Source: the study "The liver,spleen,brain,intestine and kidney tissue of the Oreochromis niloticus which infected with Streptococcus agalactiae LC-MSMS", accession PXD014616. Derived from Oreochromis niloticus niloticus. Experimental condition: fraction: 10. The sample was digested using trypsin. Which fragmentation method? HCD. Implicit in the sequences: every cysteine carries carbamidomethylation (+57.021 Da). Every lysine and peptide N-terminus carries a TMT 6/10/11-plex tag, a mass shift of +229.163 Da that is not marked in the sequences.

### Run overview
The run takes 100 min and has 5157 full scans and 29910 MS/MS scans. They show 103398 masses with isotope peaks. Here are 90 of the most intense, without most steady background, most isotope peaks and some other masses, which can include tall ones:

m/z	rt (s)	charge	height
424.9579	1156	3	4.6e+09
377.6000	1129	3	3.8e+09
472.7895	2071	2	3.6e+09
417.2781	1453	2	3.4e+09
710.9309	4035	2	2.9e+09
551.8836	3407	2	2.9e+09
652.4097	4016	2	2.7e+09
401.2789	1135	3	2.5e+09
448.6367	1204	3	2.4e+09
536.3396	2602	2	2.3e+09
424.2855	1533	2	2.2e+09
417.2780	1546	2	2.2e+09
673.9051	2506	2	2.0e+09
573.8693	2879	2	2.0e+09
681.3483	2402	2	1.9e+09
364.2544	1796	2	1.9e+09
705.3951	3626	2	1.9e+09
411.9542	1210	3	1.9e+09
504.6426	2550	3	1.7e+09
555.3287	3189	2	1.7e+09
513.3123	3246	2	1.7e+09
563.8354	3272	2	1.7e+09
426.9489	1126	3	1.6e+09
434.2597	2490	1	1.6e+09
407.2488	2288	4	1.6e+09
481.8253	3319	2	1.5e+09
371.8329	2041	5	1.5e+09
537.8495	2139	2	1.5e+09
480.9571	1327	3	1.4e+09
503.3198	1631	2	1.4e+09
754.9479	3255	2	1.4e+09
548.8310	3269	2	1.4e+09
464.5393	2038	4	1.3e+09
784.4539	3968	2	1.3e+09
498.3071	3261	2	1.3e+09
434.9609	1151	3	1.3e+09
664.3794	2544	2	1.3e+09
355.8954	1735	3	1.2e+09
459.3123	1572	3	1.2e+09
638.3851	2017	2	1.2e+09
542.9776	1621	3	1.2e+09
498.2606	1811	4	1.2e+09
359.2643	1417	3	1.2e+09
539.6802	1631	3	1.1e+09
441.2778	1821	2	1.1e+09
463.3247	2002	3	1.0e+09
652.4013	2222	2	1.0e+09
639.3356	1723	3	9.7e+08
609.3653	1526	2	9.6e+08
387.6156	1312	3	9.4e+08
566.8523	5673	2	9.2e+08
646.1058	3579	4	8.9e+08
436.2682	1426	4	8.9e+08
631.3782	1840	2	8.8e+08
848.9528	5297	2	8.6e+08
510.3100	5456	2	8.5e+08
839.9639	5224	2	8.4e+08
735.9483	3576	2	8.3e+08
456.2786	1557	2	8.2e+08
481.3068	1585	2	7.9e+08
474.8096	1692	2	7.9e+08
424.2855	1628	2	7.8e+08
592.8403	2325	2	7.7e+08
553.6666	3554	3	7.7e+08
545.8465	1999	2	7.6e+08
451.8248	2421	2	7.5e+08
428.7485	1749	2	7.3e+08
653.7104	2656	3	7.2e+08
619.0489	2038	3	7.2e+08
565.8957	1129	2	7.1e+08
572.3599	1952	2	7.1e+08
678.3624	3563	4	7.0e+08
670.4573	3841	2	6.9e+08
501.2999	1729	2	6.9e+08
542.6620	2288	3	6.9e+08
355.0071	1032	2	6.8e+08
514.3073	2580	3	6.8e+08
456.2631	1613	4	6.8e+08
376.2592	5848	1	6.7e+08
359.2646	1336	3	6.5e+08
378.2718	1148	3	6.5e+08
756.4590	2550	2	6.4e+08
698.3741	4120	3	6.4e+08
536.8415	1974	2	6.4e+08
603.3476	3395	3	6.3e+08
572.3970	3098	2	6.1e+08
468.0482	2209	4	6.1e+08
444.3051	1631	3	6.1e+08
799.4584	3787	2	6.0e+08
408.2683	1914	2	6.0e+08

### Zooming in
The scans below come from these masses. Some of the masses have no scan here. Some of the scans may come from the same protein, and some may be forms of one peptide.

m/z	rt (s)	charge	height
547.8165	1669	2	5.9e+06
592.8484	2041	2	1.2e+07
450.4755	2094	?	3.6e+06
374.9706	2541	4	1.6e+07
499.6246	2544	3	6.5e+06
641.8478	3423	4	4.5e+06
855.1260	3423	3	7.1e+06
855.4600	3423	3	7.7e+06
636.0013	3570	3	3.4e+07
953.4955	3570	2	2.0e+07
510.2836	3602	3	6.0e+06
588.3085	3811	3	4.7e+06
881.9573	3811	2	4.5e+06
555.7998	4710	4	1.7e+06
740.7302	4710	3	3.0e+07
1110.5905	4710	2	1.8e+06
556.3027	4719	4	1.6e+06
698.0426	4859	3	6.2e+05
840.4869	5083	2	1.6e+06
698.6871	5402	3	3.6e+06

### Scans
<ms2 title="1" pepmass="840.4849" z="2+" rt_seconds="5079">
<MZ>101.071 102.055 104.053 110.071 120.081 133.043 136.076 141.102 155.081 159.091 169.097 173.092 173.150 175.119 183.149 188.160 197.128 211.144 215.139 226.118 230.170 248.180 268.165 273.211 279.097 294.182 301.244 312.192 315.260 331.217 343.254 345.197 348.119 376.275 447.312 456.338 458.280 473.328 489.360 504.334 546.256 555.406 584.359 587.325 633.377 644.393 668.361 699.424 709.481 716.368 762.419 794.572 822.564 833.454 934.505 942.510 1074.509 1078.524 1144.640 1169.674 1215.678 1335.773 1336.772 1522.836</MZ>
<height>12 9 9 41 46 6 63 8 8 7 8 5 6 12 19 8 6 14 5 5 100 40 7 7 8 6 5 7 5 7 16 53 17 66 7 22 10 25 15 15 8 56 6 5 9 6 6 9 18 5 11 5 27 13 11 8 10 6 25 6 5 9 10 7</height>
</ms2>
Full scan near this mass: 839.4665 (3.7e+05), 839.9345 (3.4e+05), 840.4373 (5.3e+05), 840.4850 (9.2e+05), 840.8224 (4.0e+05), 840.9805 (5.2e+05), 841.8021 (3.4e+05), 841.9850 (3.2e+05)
Marked peaks: y1+ 376.28, y2+ 489.36, y9+ 1335.77, b1+ 345.20, b2+ 458.28, b3+ 587.33, b4+ 716.37, b7+ 1078.52, immonium Q 101.07, immonium E 102.06, immonium F 120.08, whole tag 230.17, y9+ isotope 1336.77
Assignment: N(+0.98)LEEFQSILK
Conf.: 99%

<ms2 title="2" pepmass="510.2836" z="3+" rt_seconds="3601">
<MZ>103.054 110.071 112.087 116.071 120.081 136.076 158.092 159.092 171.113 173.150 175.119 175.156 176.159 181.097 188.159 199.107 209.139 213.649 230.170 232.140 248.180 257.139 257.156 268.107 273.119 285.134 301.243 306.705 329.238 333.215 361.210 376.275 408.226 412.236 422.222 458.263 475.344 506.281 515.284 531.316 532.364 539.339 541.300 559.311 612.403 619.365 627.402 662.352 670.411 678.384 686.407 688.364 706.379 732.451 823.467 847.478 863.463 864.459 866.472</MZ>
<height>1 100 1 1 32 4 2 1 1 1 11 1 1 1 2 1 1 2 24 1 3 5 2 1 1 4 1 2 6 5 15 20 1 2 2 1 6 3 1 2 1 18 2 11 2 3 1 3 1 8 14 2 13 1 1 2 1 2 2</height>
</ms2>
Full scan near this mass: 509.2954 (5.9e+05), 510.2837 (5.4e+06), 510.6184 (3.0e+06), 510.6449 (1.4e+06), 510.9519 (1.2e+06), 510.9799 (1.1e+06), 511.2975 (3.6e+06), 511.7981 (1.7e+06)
Marked peaks: y1+ 376.28, y2+ 539.34, y3+ 686.41, y4+ 823.47, y4++ 412.24, b1+ 361.21, b2+ 458.26, b3+ 559.31, b4+ 706.38, b5++ 422.22, b3-H2O+ 541.30, b4-H2O+ 688.36, a1+ 333.22, a3+ 531.32, a4+ 678.38, int PT-CO 171.11, int PT-H2O 181.10, int PT 199.11, int FH-CO 257.14, int FH 285.13, immonium H 110.07, immonium F 120.08, immonium Y 136.08, whole tag 230.17
Assignment: MPTFHFYK
Conf.: 99%

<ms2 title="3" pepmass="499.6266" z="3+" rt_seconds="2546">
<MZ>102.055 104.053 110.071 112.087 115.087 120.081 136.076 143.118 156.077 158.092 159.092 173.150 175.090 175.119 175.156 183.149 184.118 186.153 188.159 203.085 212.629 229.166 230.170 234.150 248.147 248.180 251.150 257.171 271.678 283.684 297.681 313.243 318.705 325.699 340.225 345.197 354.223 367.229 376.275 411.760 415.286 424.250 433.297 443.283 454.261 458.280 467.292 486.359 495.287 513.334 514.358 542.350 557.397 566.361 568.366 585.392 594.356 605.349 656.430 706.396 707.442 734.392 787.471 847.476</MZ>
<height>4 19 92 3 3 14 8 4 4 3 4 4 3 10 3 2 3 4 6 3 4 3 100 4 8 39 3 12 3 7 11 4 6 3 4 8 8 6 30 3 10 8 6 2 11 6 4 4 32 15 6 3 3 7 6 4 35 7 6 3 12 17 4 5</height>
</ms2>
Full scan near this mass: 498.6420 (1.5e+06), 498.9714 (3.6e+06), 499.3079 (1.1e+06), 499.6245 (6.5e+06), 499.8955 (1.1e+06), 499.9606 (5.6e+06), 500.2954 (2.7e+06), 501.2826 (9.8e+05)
Marked peaks: y1+ 376.28, y2+ 513.33, y2++ 257.17, y3++ 325.70, b1+ 345.20, b2+ 458.28, b3+ 605.35, b4+ 734.39, b5+ 847.48, a4+ 706.40, immonium E 102.06, immonium H 110.07, immonium F 120.08, whole tag 230.17
Assignment: DLFELHHK
Conf.: 99%

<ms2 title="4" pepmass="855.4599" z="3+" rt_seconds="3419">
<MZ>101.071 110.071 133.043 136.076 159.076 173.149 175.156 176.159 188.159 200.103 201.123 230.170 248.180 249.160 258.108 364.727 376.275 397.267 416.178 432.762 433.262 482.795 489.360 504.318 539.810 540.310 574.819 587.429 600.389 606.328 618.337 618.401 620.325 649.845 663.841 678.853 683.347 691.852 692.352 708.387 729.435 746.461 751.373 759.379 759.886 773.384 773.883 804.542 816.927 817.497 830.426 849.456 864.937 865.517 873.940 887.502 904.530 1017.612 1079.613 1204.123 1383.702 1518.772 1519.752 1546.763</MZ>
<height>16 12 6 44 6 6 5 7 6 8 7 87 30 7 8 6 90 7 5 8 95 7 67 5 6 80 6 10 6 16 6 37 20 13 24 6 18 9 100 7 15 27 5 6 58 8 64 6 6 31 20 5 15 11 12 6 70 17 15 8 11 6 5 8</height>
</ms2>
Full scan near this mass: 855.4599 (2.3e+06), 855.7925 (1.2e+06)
Marked peaks: y1+ 376.28, y2+ 489.36, y3+ 618.40, y4+ 746.46, y5+ 817.50, y6+ 904.53, y7+ 1017.61, b1+ 587.43, b3+ 865.52, b3++ 433.26, b4++ 482.80, b5+ 1079.61, b5++ 540.31, b6++ 620.33, b7++ 663.84, b8+ 1383.70, b8++ 692.35, b9+ 1546.76, b9++ 773.88, b10++ 830.43, b11++ 873.94, y3-H2O+ 600.39, y4-NH3+ 729.44, y4-H2O++ 364.73, y6-NH3+ 887.50, b8-H2O++ 683.35, b11-H2O++ 864.94, a9+ 1518.77, precursor-NH3+++ 849.46, int SA 159.08, int AQ 200.10, int IS 201.12, int QE 258.11, int SAQE 416.18, immonium Q 101.07, immonium C(cam) 133.04, immonium Y 136.08, whole tag 230.17
Assignment: KYDVDCSGYISAQELK with an M+1 precursor
Conf.: 99%

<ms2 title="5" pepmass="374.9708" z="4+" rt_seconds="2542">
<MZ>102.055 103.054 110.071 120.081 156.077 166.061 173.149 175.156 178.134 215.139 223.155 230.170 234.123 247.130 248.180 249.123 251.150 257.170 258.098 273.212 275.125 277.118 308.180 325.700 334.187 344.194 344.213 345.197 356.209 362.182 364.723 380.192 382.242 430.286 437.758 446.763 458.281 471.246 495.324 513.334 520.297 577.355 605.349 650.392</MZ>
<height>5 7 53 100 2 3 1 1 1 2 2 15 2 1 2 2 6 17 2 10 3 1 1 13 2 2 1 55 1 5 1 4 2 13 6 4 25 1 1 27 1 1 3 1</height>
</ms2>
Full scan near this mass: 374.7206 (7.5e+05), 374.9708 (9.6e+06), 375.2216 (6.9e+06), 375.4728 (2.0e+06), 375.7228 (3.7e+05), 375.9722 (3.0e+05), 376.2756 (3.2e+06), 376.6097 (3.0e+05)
Same neutral mass as scan 3, in a different charge state and at about the same time. The peaks in common include that scan's b1+, b2+, b3+, y2+, y2++ and y3++.
Marked peaks: y2+ 513.33, y2++ 257.17, y3+ 650.39, y3++ 325.70, y4++ 382.24, y5++ 446.76, y6++ 520.30, b1+ 345.20, b2+ 458.28, b3+ 605.35, y2-H2O+ 495.32, y5-H2O++ 437.76, a2+ 430.29, a3+ 577.36, int LH-CO 223.16, int HH-CO 247.13, int FE-CO 249.12, int LH 251.15, int HH 275.13, int FE 277.12, int ELH-H2O 362.18, int ELH 380.19, immonium E 102.06, immonium H 110.07, immonium F 120.08, whole tag 230.17
Assignment: DLFELHHK
Conf.: 99%

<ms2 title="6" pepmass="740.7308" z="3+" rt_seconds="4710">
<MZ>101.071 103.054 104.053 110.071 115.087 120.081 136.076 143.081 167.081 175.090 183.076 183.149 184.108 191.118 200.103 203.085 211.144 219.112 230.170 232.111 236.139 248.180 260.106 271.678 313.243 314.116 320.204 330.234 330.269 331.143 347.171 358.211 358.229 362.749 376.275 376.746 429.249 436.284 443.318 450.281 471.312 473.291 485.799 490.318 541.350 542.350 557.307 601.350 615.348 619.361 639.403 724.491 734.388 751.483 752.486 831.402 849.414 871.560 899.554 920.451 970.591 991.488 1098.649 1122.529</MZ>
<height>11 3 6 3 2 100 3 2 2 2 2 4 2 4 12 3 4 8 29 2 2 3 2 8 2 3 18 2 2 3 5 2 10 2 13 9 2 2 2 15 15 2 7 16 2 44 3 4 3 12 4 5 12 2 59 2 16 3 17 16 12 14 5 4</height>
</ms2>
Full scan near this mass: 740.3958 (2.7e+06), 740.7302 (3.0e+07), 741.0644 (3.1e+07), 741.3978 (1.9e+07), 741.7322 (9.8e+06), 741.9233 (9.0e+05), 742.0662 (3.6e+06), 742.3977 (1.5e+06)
Marked peaks: y1+ 376.28, y2+ 490.32, y3+ 619.36, y4+ 734.39, y5+ 849.41, y6+ 920.45, y7+ 991.49, y8+ 1122.53, b1+ 358.23, b2+ 471.31, b3+ 542.35, b4+ 639.40, b5+ 752.49, b6+ 899.55, b7+ 970.59, b8+ 1098.65, y2-NH3+ 473.29, y3-H2O+ 601.35, y5-H2O+ 831.40, a1+ 330.23, a2+ 443.32, a5+ 724.49, a6+ 871.56, int AA-CO 115.09, int AA 143.08, int MA-CO 175.09, int PL-CO 183.15, int FA-CO 191.12, int AQ 200.10, int MA 203.09, int PL 211.14, int FA 219.11, int QM-CO 232.11, int QM 260.11, int AQM 331.14, int FAQ 347.17, int PLF 358.21, int APLF 429.25, int PLFAQ 557.31, immonium Q 101.07, immonium M 104.05, immonium F 120.08, whole tag 230.17
Assignment: QIAPLFAQMAADDENK
Conf.: 99%

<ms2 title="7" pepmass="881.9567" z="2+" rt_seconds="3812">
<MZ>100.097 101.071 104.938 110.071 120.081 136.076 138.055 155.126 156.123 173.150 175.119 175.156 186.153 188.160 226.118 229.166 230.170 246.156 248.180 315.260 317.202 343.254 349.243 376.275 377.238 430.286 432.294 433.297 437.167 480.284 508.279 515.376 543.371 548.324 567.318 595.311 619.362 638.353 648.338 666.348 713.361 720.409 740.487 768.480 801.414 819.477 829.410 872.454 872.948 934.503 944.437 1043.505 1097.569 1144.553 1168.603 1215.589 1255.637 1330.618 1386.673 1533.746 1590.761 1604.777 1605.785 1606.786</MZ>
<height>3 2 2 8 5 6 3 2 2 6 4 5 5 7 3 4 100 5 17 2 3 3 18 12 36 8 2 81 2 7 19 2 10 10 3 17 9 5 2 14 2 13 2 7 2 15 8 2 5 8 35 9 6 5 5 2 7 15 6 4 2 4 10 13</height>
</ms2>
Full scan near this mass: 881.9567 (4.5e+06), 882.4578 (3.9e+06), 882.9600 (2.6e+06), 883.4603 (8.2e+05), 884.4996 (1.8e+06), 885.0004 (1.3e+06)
Marked peaks: y1+ 376.28, y2+ 433.30, y3+ 548.32, y4+ 619.36, y5+ 720.41, y6+ 819.48, y7+ 934.50, y8+ 1097.57, y9+ 1168.60, y10+ 1255.64, y11+ 1386.67, b1+ 377.24, b2+ 508.28, b3+ 595.31, b4+ 666.35, b5+ 829.41, b6+ 944.44, b7+ 1043.51, b8+ 1144.55, b9+ 1215.59, b10+ 1330.62, b4-H2O+ 648.34, a1+ 349.24, a2+ 480.28, a3+ 567.32, a4+ 638.35, a5+ 801.41, precursor-H2O++ 872.95, int SAYD 437.17, immonium F 120.08, immonium Y 136.08, whole tag 230.17
Assignment: FMSAYDVTADGK
Conf.: 99%

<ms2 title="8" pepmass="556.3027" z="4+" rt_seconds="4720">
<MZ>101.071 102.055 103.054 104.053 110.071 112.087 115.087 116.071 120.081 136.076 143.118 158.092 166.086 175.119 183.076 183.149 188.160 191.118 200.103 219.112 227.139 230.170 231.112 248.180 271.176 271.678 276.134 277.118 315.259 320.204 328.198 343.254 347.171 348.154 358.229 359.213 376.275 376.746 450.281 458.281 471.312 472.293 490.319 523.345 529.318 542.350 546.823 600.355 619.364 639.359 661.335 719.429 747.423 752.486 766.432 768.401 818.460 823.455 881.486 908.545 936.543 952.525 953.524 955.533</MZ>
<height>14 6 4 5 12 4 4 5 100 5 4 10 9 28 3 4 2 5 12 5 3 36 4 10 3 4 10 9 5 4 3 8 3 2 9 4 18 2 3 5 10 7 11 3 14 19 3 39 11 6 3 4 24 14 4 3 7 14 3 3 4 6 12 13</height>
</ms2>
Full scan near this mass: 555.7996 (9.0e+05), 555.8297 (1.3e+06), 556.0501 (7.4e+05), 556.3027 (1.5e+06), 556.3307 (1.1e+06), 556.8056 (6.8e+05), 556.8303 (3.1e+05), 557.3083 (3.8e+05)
Marked peaks: y1+ 376.28, y2+ 490.32, y3+ 619.36, b1+ 358.23, b2+ 471.31, b3+ 542.35, b5+ 752.49, int FAQ 347.17, immonium Q 101.07, immonium E 102.06, immonium M 104.05, immonium F 120.08, whole tag 230.17
Assignment: QIAPLFAQMAADDENK with an M+2 precursor
Conf.: 90%

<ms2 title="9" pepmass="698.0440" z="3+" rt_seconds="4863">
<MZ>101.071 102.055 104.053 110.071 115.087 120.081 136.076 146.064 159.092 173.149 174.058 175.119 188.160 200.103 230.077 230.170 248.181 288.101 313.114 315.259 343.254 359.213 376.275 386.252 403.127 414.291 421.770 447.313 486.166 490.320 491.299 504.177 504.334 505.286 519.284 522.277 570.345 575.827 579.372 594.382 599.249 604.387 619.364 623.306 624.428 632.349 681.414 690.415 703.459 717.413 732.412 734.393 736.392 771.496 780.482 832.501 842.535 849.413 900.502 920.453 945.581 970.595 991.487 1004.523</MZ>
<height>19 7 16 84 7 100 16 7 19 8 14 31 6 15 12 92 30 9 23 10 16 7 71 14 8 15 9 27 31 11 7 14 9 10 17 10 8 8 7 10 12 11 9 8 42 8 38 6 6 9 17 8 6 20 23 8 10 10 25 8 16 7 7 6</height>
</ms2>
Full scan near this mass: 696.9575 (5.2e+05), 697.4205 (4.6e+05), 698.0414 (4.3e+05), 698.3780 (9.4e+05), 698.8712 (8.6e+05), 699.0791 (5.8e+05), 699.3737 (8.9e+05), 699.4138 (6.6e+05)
Compared with scan 6, the neutral mass is about 128.06 Da lighter. Shared peaks include that scan's y1+, y2+, y3+, y4+, y5+, y6+ and y7+. Moved by the same mass: scan 6's b2+ to 343.25 (b1+ here), b3+ to 414.29 (b2+ here), b5+ to 624.43 (b4+ here), b6+ to 771.50 (b5+ here), b7+ to 842.54 (b6+ here).
Marked peaks: y1+ 376.28, y2+ 490.32, y3+ 619.36, y4+ 734.39, y5+ 849.41, y6+ 920.45, y7+ 991.49, b1+ 343.25, b2+ 414.29, b4+ 624.43, b5+ 771.50, b6+ 842.54, b7+ 970.60, a1+ 315.26, immonium Q 101.07, immonium E 102.06, immonium M 104.05, immonium F 120.08, whole tag 230.17
Assignment: IAPLFAQMAADDENK
Conf.: 99%

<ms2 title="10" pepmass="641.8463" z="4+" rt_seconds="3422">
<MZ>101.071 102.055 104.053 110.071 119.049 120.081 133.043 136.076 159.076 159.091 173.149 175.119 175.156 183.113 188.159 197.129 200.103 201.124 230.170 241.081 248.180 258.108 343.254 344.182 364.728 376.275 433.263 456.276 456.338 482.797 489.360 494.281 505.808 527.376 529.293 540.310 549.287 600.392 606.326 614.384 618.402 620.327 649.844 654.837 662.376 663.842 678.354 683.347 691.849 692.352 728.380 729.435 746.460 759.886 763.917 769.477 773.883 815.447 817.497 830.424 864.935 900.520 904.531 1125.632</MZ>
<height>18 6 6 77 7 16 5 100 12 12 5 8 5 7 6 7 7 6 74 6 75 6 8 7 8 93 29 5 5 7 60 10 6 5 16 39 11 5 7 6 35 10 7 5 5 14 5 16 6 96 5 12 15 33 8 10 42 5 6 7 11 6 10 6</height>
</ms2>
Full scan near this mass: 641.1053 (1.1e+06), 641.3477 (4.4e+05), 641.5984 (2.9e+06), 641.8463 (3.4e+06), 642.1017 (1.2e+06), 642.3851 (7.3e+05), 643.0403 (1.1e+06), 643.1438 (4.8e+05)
Marked peaks: y1+ 376.28, y2+ 489.36, y3+ 618.40, y4+ 746.46, y5+ 817.50, y6+ 904.53, b3++ 433.26, b4++ 482.80, b5++ 540.31, b6++ 620.33, b7++ 663.84, b8++ 692.35, b9++ 773.88, b10++ 830.42, y3-H2O+ 600.39, y4-NH3+ 729.44, y4-H2O++ 364.73, b7-H2O++ 654.84, b8-H2O++ 683.35, b11-H2O++ 864.94, int SA 159.08, int IS-H2O 183.11, int AQ 200.10, int IS 201.12, int QE 258.11, immonium Q 101.07, immonium E 102.06, immonium C(cam) 133.04, immonium Y 136.08, whole tag 230.17
Assignment: KYDVDCSGYISAQELK with an M+1 precursor
Conf.: 99%

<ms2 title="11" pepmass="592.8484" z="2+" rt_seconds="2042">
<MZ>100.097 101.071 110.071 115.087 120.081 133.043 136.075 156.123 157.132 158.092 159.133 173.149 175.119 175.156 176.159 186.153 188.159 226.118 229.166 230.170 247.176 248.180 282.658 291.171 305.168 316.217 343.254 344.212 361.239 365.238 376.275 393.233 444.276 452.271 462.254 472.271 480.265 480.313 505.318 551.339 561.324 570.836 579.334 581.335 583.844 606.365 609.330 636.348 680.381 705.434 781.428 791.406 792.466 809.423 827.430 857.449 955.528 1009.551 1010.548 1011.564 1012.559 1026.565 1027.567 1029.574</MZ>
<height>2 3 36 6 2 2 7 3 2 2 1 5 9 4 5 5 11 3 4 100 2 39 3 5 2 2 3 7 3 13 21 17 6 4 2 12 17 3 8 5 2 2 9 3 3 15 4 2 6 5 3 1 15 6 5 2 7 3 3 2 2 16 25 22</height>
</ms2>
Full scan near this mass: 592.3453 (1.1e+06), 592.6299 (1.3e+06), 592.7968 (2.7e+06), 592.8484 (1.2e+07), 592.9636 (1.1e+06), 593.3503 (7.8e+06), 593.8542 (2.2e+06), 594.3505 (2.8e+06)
Marked peaks: -
Assignment: not identified

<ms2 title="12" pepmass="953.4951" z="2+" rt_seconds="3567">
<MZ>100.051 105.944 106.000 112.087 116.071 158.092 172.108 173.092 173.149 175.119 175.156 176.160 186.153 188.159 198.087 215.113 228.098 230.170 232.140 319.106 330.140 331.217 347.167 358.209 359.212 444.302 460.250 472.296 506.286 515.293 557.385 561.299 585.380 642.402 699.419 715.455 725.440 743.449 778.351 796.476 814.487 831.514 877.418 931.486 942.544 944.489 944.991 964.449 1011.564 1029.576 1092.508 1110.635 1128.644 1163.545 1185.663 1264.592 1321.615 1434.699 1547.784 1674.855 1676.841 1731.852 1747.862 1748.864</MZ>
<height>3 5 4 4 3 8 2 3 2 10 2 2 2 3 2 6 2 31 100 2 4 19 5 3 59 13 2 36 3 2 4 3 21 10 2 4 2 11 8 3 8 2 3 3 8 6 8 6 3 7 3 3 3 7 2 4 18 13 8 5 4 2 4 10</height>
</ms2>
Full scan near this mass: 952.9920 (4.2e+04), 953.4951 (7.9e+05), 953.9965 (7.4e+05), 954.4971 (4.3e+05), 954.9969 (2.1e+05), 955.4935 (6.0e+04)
Marked peaks: y1+ 175.12, y2+ 232.14, y3+ 347.17, y4+ 460.25, y5+ 561.30, y7+ 778.35, y8+ 877.42, y9+ 964.45, y10+ 1092.51, y11+ 1163.55, y12+ 1264.59, y13+ 1321.62, y14+ 1434.70, y15+ 1547.78, b1+ 359.21, b2+ 472.30, b3+ 585.38, b4+ 642.40, b5+ 743.45, b6+ 814.49, b7+ 942.54, b8+ 1029.58, b9+ 1128.64, b10+ 1185.66, b14+ 1674.86, y1-NH3+ 158.09, y2-NH3+ 215.11, y3-NH3+ 330.14, b5-H2O+ 725.44, b6-H2O+ 796.48, b8-H2O+ 1011.56, b9-H2O+ 1110.64, a1+ 331.22, a2+ 444.30, a3+ 557.39, a5+ 715.46, precursor-H2O++ 944.49, precursor-NH3++ 944.99, int TA 173.09, int GCT 319.11, immonium R-NH3 112.09, whole tag 230.17
Assignment: EILGTAQSVGCTIDGR
Conf.: 99%

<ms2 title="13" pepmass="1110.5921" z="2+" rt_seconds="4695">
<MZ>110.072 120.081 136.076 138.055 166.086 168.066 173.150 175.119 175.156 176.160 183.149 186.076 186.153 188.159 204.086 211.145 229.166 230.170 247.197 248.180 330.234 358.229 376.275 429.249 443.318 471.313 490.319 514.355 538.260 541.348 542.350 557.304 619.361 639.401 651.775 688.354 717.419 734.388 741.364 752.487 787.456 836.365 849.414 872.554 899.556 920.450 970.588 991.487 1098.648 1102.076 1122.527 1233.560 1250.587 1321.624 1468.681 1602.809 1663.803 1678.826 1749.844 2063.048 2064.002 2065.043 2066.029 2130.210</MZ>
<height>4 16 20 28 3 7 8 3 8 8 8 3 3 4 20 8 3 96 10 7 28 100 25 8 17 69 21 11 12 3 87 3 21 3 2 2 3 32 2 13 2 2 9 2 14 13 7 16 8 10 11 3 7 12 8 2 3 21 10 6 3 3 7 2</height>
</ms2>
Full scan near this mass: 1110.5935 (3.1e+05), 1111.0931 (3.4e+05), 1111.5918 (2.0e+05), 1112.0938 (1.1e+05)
The same neutral mass as scan 6, in a different charge state and at about the same time. Recurring here: scan 6's y1+, y2+, y3+, y4+, y5+, y6+, y7+ and y8+.
Marked peaks: y1+ 376.28, y2+ 490.32, y3+ 619.36, y4+ 734.39, y5+ 849.41, y6+ 920.45, y7+ 991.49, y8+ 1122.53, y9+ 1250.59, y10+ 1321.62, y11+ 1468.68, y13+ 1678.83, b1+ 358.23, b2+ 471.31, b3+ 542.35, b4+ 639.40, b5+ 752.49, b6+ 899.56, b7+ 970.59, b8+ 1098.65, y9-NH3+ 1233.56, a1+ 330.23, a2+ 443.32, a3+ 514.36, precursor-NH3++ 1102.08, int PL-CO 183.15, int PL 211.15, int APLF 429.25, int PLFAQ 557.30, immonium F 120.08, whole tag 230.17
Assignment: QIAPLFAQMAADDENK
Conf.: 99%

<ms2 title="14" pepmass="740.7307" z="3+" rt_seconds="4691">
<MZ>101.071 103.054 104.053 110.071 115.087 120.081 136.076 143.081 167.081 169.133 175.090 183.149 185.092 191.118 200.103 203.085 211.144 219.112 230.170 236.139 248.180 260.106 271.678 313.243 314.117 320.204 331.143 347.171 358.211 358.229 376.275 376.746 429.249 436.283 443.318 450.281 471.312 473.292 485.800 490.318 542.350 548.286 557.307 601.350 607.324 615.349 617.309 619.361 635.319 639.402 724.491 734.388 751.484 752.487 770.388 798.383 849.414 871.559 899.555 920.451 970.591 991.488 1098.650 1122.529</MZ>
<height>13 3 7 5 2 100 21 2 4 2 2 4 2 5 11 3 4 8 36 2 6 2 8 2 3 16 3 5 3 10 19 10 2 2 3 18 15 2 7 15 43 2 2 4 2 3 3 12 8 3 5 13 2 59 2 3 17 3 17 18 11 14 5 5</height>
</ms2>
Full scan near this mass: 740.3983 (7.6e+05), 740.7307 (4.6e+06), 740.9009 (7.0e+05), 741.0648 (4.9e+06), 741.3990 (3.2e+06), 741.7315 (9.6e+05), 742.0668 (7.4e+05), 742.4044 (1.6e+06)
The same precursor as scan 6 and at about the same time. Recurring here: that scan's y1+, y2+, y3+, y4+, y5+, y6+, y7+ and y8+.
Marked peaks: y1+ 376.28, y2+ 490.32, y3+ 619.36, y4+ 734.39, y5+ 849.41, y6+ 920.45, y7+ 991.49, y8+ 1122.53, b1+ 358.23, b2+ 471.31, b3+ 542.35, b4+ 639.40, b5+ 752.49, b6+ 899.56, b7+ 970.59, b8+ 1098.65, y2-NH3+ 473.29, y3-H2O+ 601.35, a2+ 443.32, a5+ 724.49, a6+ 871.56, int AA-CO 115.09, int AA 143.08, int MA-CO 175.09, int PL-CO 183.15, int FA-CO 191.12, int AQ 200.10, int MA 203.09, int PL 211.14, int FA 219.11, int QM 260.11, int AQM 331.14, int FAQ 347.17, int PLF 358.21, int APLF 429.25, int PLFAQ 557.31, immonium Q 101.07, immonium M 104.05, immonium F 120.08, whole tag 230.17
Assignment: QIAPLFAQMAADDENK
Conf.: 99%

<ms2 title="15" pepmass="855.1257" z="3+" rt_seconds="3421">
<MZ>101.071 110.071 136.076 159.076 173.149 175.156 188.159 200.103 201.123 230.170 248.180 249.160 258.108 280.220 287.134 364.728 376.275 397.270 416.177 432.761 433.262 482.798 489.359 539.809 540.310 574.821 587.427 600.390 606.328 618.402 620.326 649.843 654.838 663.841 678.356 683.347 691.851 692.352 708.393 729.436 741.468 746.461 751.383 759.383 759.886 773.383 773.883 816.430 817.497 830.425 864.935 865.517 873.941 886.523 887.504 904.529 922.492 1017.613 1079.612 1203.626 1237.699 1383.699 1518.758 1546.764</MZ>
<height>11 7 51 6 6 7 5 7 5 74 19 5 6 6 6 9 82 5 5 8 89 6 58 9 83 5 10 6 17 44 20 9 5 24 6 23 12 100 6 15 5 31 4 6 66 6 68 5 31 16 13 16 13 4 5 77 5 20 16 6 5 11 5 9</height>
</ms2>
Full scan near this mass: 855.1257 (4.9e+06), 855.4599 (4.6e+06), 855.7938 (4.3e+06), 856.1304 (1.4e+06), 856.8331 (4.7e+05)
Marked peaks: y1+ 376.28, y2+ 489.36, y3+ 618.40, y4+ 746.46, y5+ 817.50, y6+ 904.53, y7+ 1017.61, y9+ 1237.70, b1+ 587.43, b3+ 865.52, b3++ 433.26, b4++ 482.80, b5+ 1079.61, b5++ 540.31, b6++ 620.33, b7++ 663.84, b8+ 1383.70, b8++ 692.35, b9+ 1546.76, b9++ 773.88, b10++ 830.43, b11++ 873.94, y3-H2O+ 600.39, y4-NH3+ 729.44, y4-H2O++ 364.73, y6-H2O+ 886.52, y6-NH3+ 887.50, b7-H2O++ 654.84, b8-H2O++ 683.35, b11-H2O++ 864.94, a9+ 1518.76, int SA 159.08, int AQ 200.10, int IS 201.12, int QE 258.11, int SAQ 287.13, int SAQE 416.18, immonium Q 101.07, immonium Y 136.08, whole tag 230.17
Assignment: KYDVDCSGYISAQELK
Conf.: 99%

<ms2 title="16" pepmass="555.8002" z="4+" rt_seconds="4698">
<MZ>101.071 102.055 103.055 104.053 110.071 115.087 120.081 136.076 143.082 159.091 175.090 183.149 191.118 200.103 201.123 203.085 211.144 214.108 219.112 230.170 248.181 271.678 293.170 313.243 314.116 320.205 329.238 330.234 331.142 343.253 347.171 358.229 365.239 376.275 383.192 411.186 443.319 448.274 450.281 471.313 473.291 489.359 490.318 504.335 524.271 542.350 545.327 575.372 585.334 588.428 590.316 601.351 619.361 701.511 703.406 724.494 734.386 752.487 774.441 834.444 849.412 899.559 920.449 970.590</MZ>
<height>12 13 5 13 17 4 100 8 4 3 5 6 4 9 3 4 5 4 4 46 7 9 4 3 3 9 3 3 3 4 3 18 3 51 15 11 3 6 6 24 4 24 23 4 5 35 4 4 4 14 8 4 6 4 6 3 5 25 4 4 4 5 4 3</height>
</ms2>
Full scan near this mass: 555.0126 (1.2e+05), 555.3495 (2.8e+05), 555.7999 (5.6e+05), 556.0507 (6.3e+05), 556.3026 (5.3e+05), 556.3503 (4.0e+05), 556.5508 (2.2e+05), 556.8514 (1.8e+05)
Same neutral mass as scan 6, in a different charge state and at about the same time. Recurring here: that scan's b6+, b7+, y1+, y2+, y3+, y4+, y5+ and y6+.
Marked peaks: y1+ 376.28, y2+ 490.32, y3+ 619.36, y4+ 734.39, y5+ 849.41, y6+ 920.45, b1+ 358.23, b2+ 471.31, b3+ 542.35, b5+ 752.49, b6+ 899.56, b7+ 970.59, y2-NH3+ 473.29, y3-H2O+ 601.35, a1+ 330.23, a2+ 443.32, a5+ 724.49, int AA-CO 115.09, int AA 143.08, int MA-CO 175.09, int PL-CO 183.15, int FA-CO 191.12, int AQ 200.10, int MA 203.09, int PL 211.14, int FA 219.11, int AQM 331.14, int FAQ 347.17, immonium Q 101.07, immonium E 102.06, immonium M 104.05, immonium F 120.08, whole tag 230.17
Assignment: QIAPLFAQMAADDENK
Conf.: 99%

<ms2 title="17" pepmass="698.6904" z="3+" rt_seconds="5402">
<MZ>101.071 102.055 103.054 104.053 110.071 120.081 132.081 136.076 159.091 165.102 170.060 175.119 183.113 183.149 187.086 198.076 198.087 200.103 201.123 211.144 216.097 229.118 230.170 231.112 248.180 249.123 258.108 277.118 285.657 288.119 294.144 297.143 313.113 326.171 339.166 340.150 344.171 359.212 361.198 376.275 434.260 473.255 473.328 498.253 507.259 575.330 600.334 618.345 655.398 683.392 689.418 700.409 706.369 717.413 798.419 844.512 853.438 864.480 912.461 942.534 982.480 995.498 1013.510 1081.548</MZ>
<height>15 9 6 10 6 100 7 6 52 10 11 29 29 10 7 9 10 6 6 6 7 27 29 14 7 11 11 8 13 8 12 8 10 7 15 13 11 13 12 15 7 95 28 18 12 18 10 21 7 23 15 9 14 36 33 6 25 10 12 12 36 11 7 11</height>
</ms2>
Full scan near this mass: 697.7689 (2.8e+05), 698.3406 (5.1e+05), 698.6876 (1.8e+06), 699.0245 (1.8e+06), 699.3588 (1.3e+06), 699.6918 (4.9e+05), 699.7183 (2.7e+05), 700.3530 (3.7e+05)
Marked peaks: y1+ 175.12, y2+ 361.20, y4+ 575.33, y5+ 706.37, y6+ 853.44, y7+ 982.48, y8+ 1081.55, b1+ 359.21, b2+ 473.26, b4+ 683.39, b5+ 798.42, b6+ 912.46, b7+ 1013.51, y2-NH3+ 344.17, b7-H2O+ 995.50, a4+ 655.40, int TV-H2O 183.11, int PL-CO 183.15, int NT-H2O 198.09, int TV 201.12, int PL 211.14, int NT 216.10, int LD 229.12, int EF-CO 249.12, int EF 277.12, int PLD 326.17, immonium E 102.06, immonium M 104.05, immonium F 120.08, immonium W 159.09, whole tag 230.17
Assignment: ENPLDNTVEFMTIWR
Conf.: 99%

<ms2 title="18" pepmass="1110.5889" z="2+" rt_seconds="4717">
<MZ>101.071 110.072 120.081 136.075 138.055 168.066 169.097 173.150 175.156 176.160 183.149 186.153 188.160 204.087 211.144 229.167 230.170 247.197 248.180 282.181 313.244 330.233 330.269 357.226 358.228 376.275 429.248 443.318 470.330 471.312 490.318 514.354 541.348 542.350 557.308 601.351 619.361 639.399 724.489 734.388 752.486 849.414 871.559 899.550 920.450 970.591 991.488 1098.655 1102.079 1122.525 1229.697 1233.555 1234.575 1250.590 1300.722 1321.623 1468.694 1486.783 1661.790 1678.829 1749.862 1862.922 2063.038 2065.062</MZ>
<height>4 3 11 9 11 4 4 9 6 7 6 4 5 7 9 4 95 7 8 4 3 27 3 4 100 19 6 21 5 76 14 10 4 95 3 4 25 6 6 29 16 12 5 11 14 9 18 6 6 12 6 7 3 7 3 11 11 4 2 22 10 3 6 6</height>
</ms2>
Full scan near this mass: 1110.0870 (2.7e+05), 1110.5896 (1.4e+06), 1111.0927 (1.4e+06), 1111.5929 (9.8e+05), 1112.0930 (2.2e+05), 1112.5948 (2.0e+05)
Same precursor as scan 13 and at about the same time. The peaks in common include that scan's y5+, y6+, y7+, y8+, y9+, y10+, y11+ and y13+.
Marked peaks: y1+ 376.28, y2+ 490.32, y3+ 619.36, y4+ 734.39, y5+ 849.41, y6+ 920.45, y7+ 991.49, y8+ 1122.53, y9+ 1250.59, y10+ 1321.62, y11+ 1468.69, y13+ 1678.83, y14+ 1749.86, b1+ 358.23, b2+ 471.31, b3+ 542.35, b4+ 639.40, b5+ 752.49, b6+ 899.55, b7+ 970.59, b8+ 1098.66, b9+ 1229.70, b10+ 1300.72, b12+ 1486.78, y3-H2O+ 601.35, y9-NH3+ 1233.56, y13-NH3+ 1661.79, a1+ 330.23, a2+ 443.32, a3+ 514.35, a5+ 724.49, a6+ 871.56, precursor-NH3++ 1102.08, int AP 169.10, int PL-CO 183.15, int PL 211.14, int IAP 282.18, int APLF 429.25, int PLFAQ 557.31, immonium Q 101.07, immonium F 120.08, whole tag 230.17
Assignment: QIAPLFAQMAADDENK
Conf.: 99%

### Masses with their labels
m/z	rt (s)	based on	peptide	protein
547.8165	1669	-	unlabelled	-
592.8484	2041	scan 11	unlabelled	-
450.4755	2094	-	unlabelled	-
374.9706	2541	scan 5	DLFELHHK	SCGN
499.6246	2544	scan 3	DLFELHHK	SCGN
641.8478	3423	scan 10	KYDVDCSGYISAQELK with an M+1 precursor	SCGN
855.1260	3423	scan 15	KYDVDCSGYISAQELK	SCGN
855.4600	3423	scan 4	KYDVDCSGYISAQELK with an M+1 precursor	SCGN
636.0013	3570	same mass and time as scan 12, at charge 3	EILGTAQSVGCTIDGR	RPL12
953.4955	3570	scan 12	EILGTAQSVGCTIDGR	RPL12
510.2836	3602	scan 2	MPTFHFYK	Thioredoxin (I3K546)
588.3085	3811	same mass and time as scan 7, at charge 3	FMSAYDVTADGK	SCGN
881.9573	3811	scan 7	FMSAYDVTADGK	SCGN
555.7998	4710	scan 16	QIAPLFAQMAADDENK	Thioredoxin (I3K546)
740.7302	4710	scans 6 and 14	QIAPLFAQMAADDENK	Thioredoxin (I3K546)
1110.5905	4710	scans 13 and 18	QIAPLFAQMAADDENK	Thioredoxin (I3K546)
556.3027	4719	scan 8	QIAPLFAQMAADDENK with an M+2 precursor	Thioredoxin (I3K546)
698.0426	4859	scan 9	IAPLFAQMAADDENK	Thioredoxin (I3K546)
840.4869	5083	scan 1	N(+0.98)LEEFQSILK	Thioredoxin (I3K546)
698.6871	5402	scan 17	ENPLDNTVEFMTIWR	SCGN

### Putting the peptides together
- Scans 1, 2, 6, 8, 9, 13, 14, 16 and 18: 4 peptides of Thioredoxin (LOC100690837, I3K546). These scans cover residues 7-16, 37-52 and 76-83 of its 107 residues.
- Scans 3, 4, 5, 7, 10, 15 and 17: 4 peptides of Secretagogin (SCGN, A0A669DR88). These scans cover residues 62-73, 97-127 and 132-139 of its 273 residues.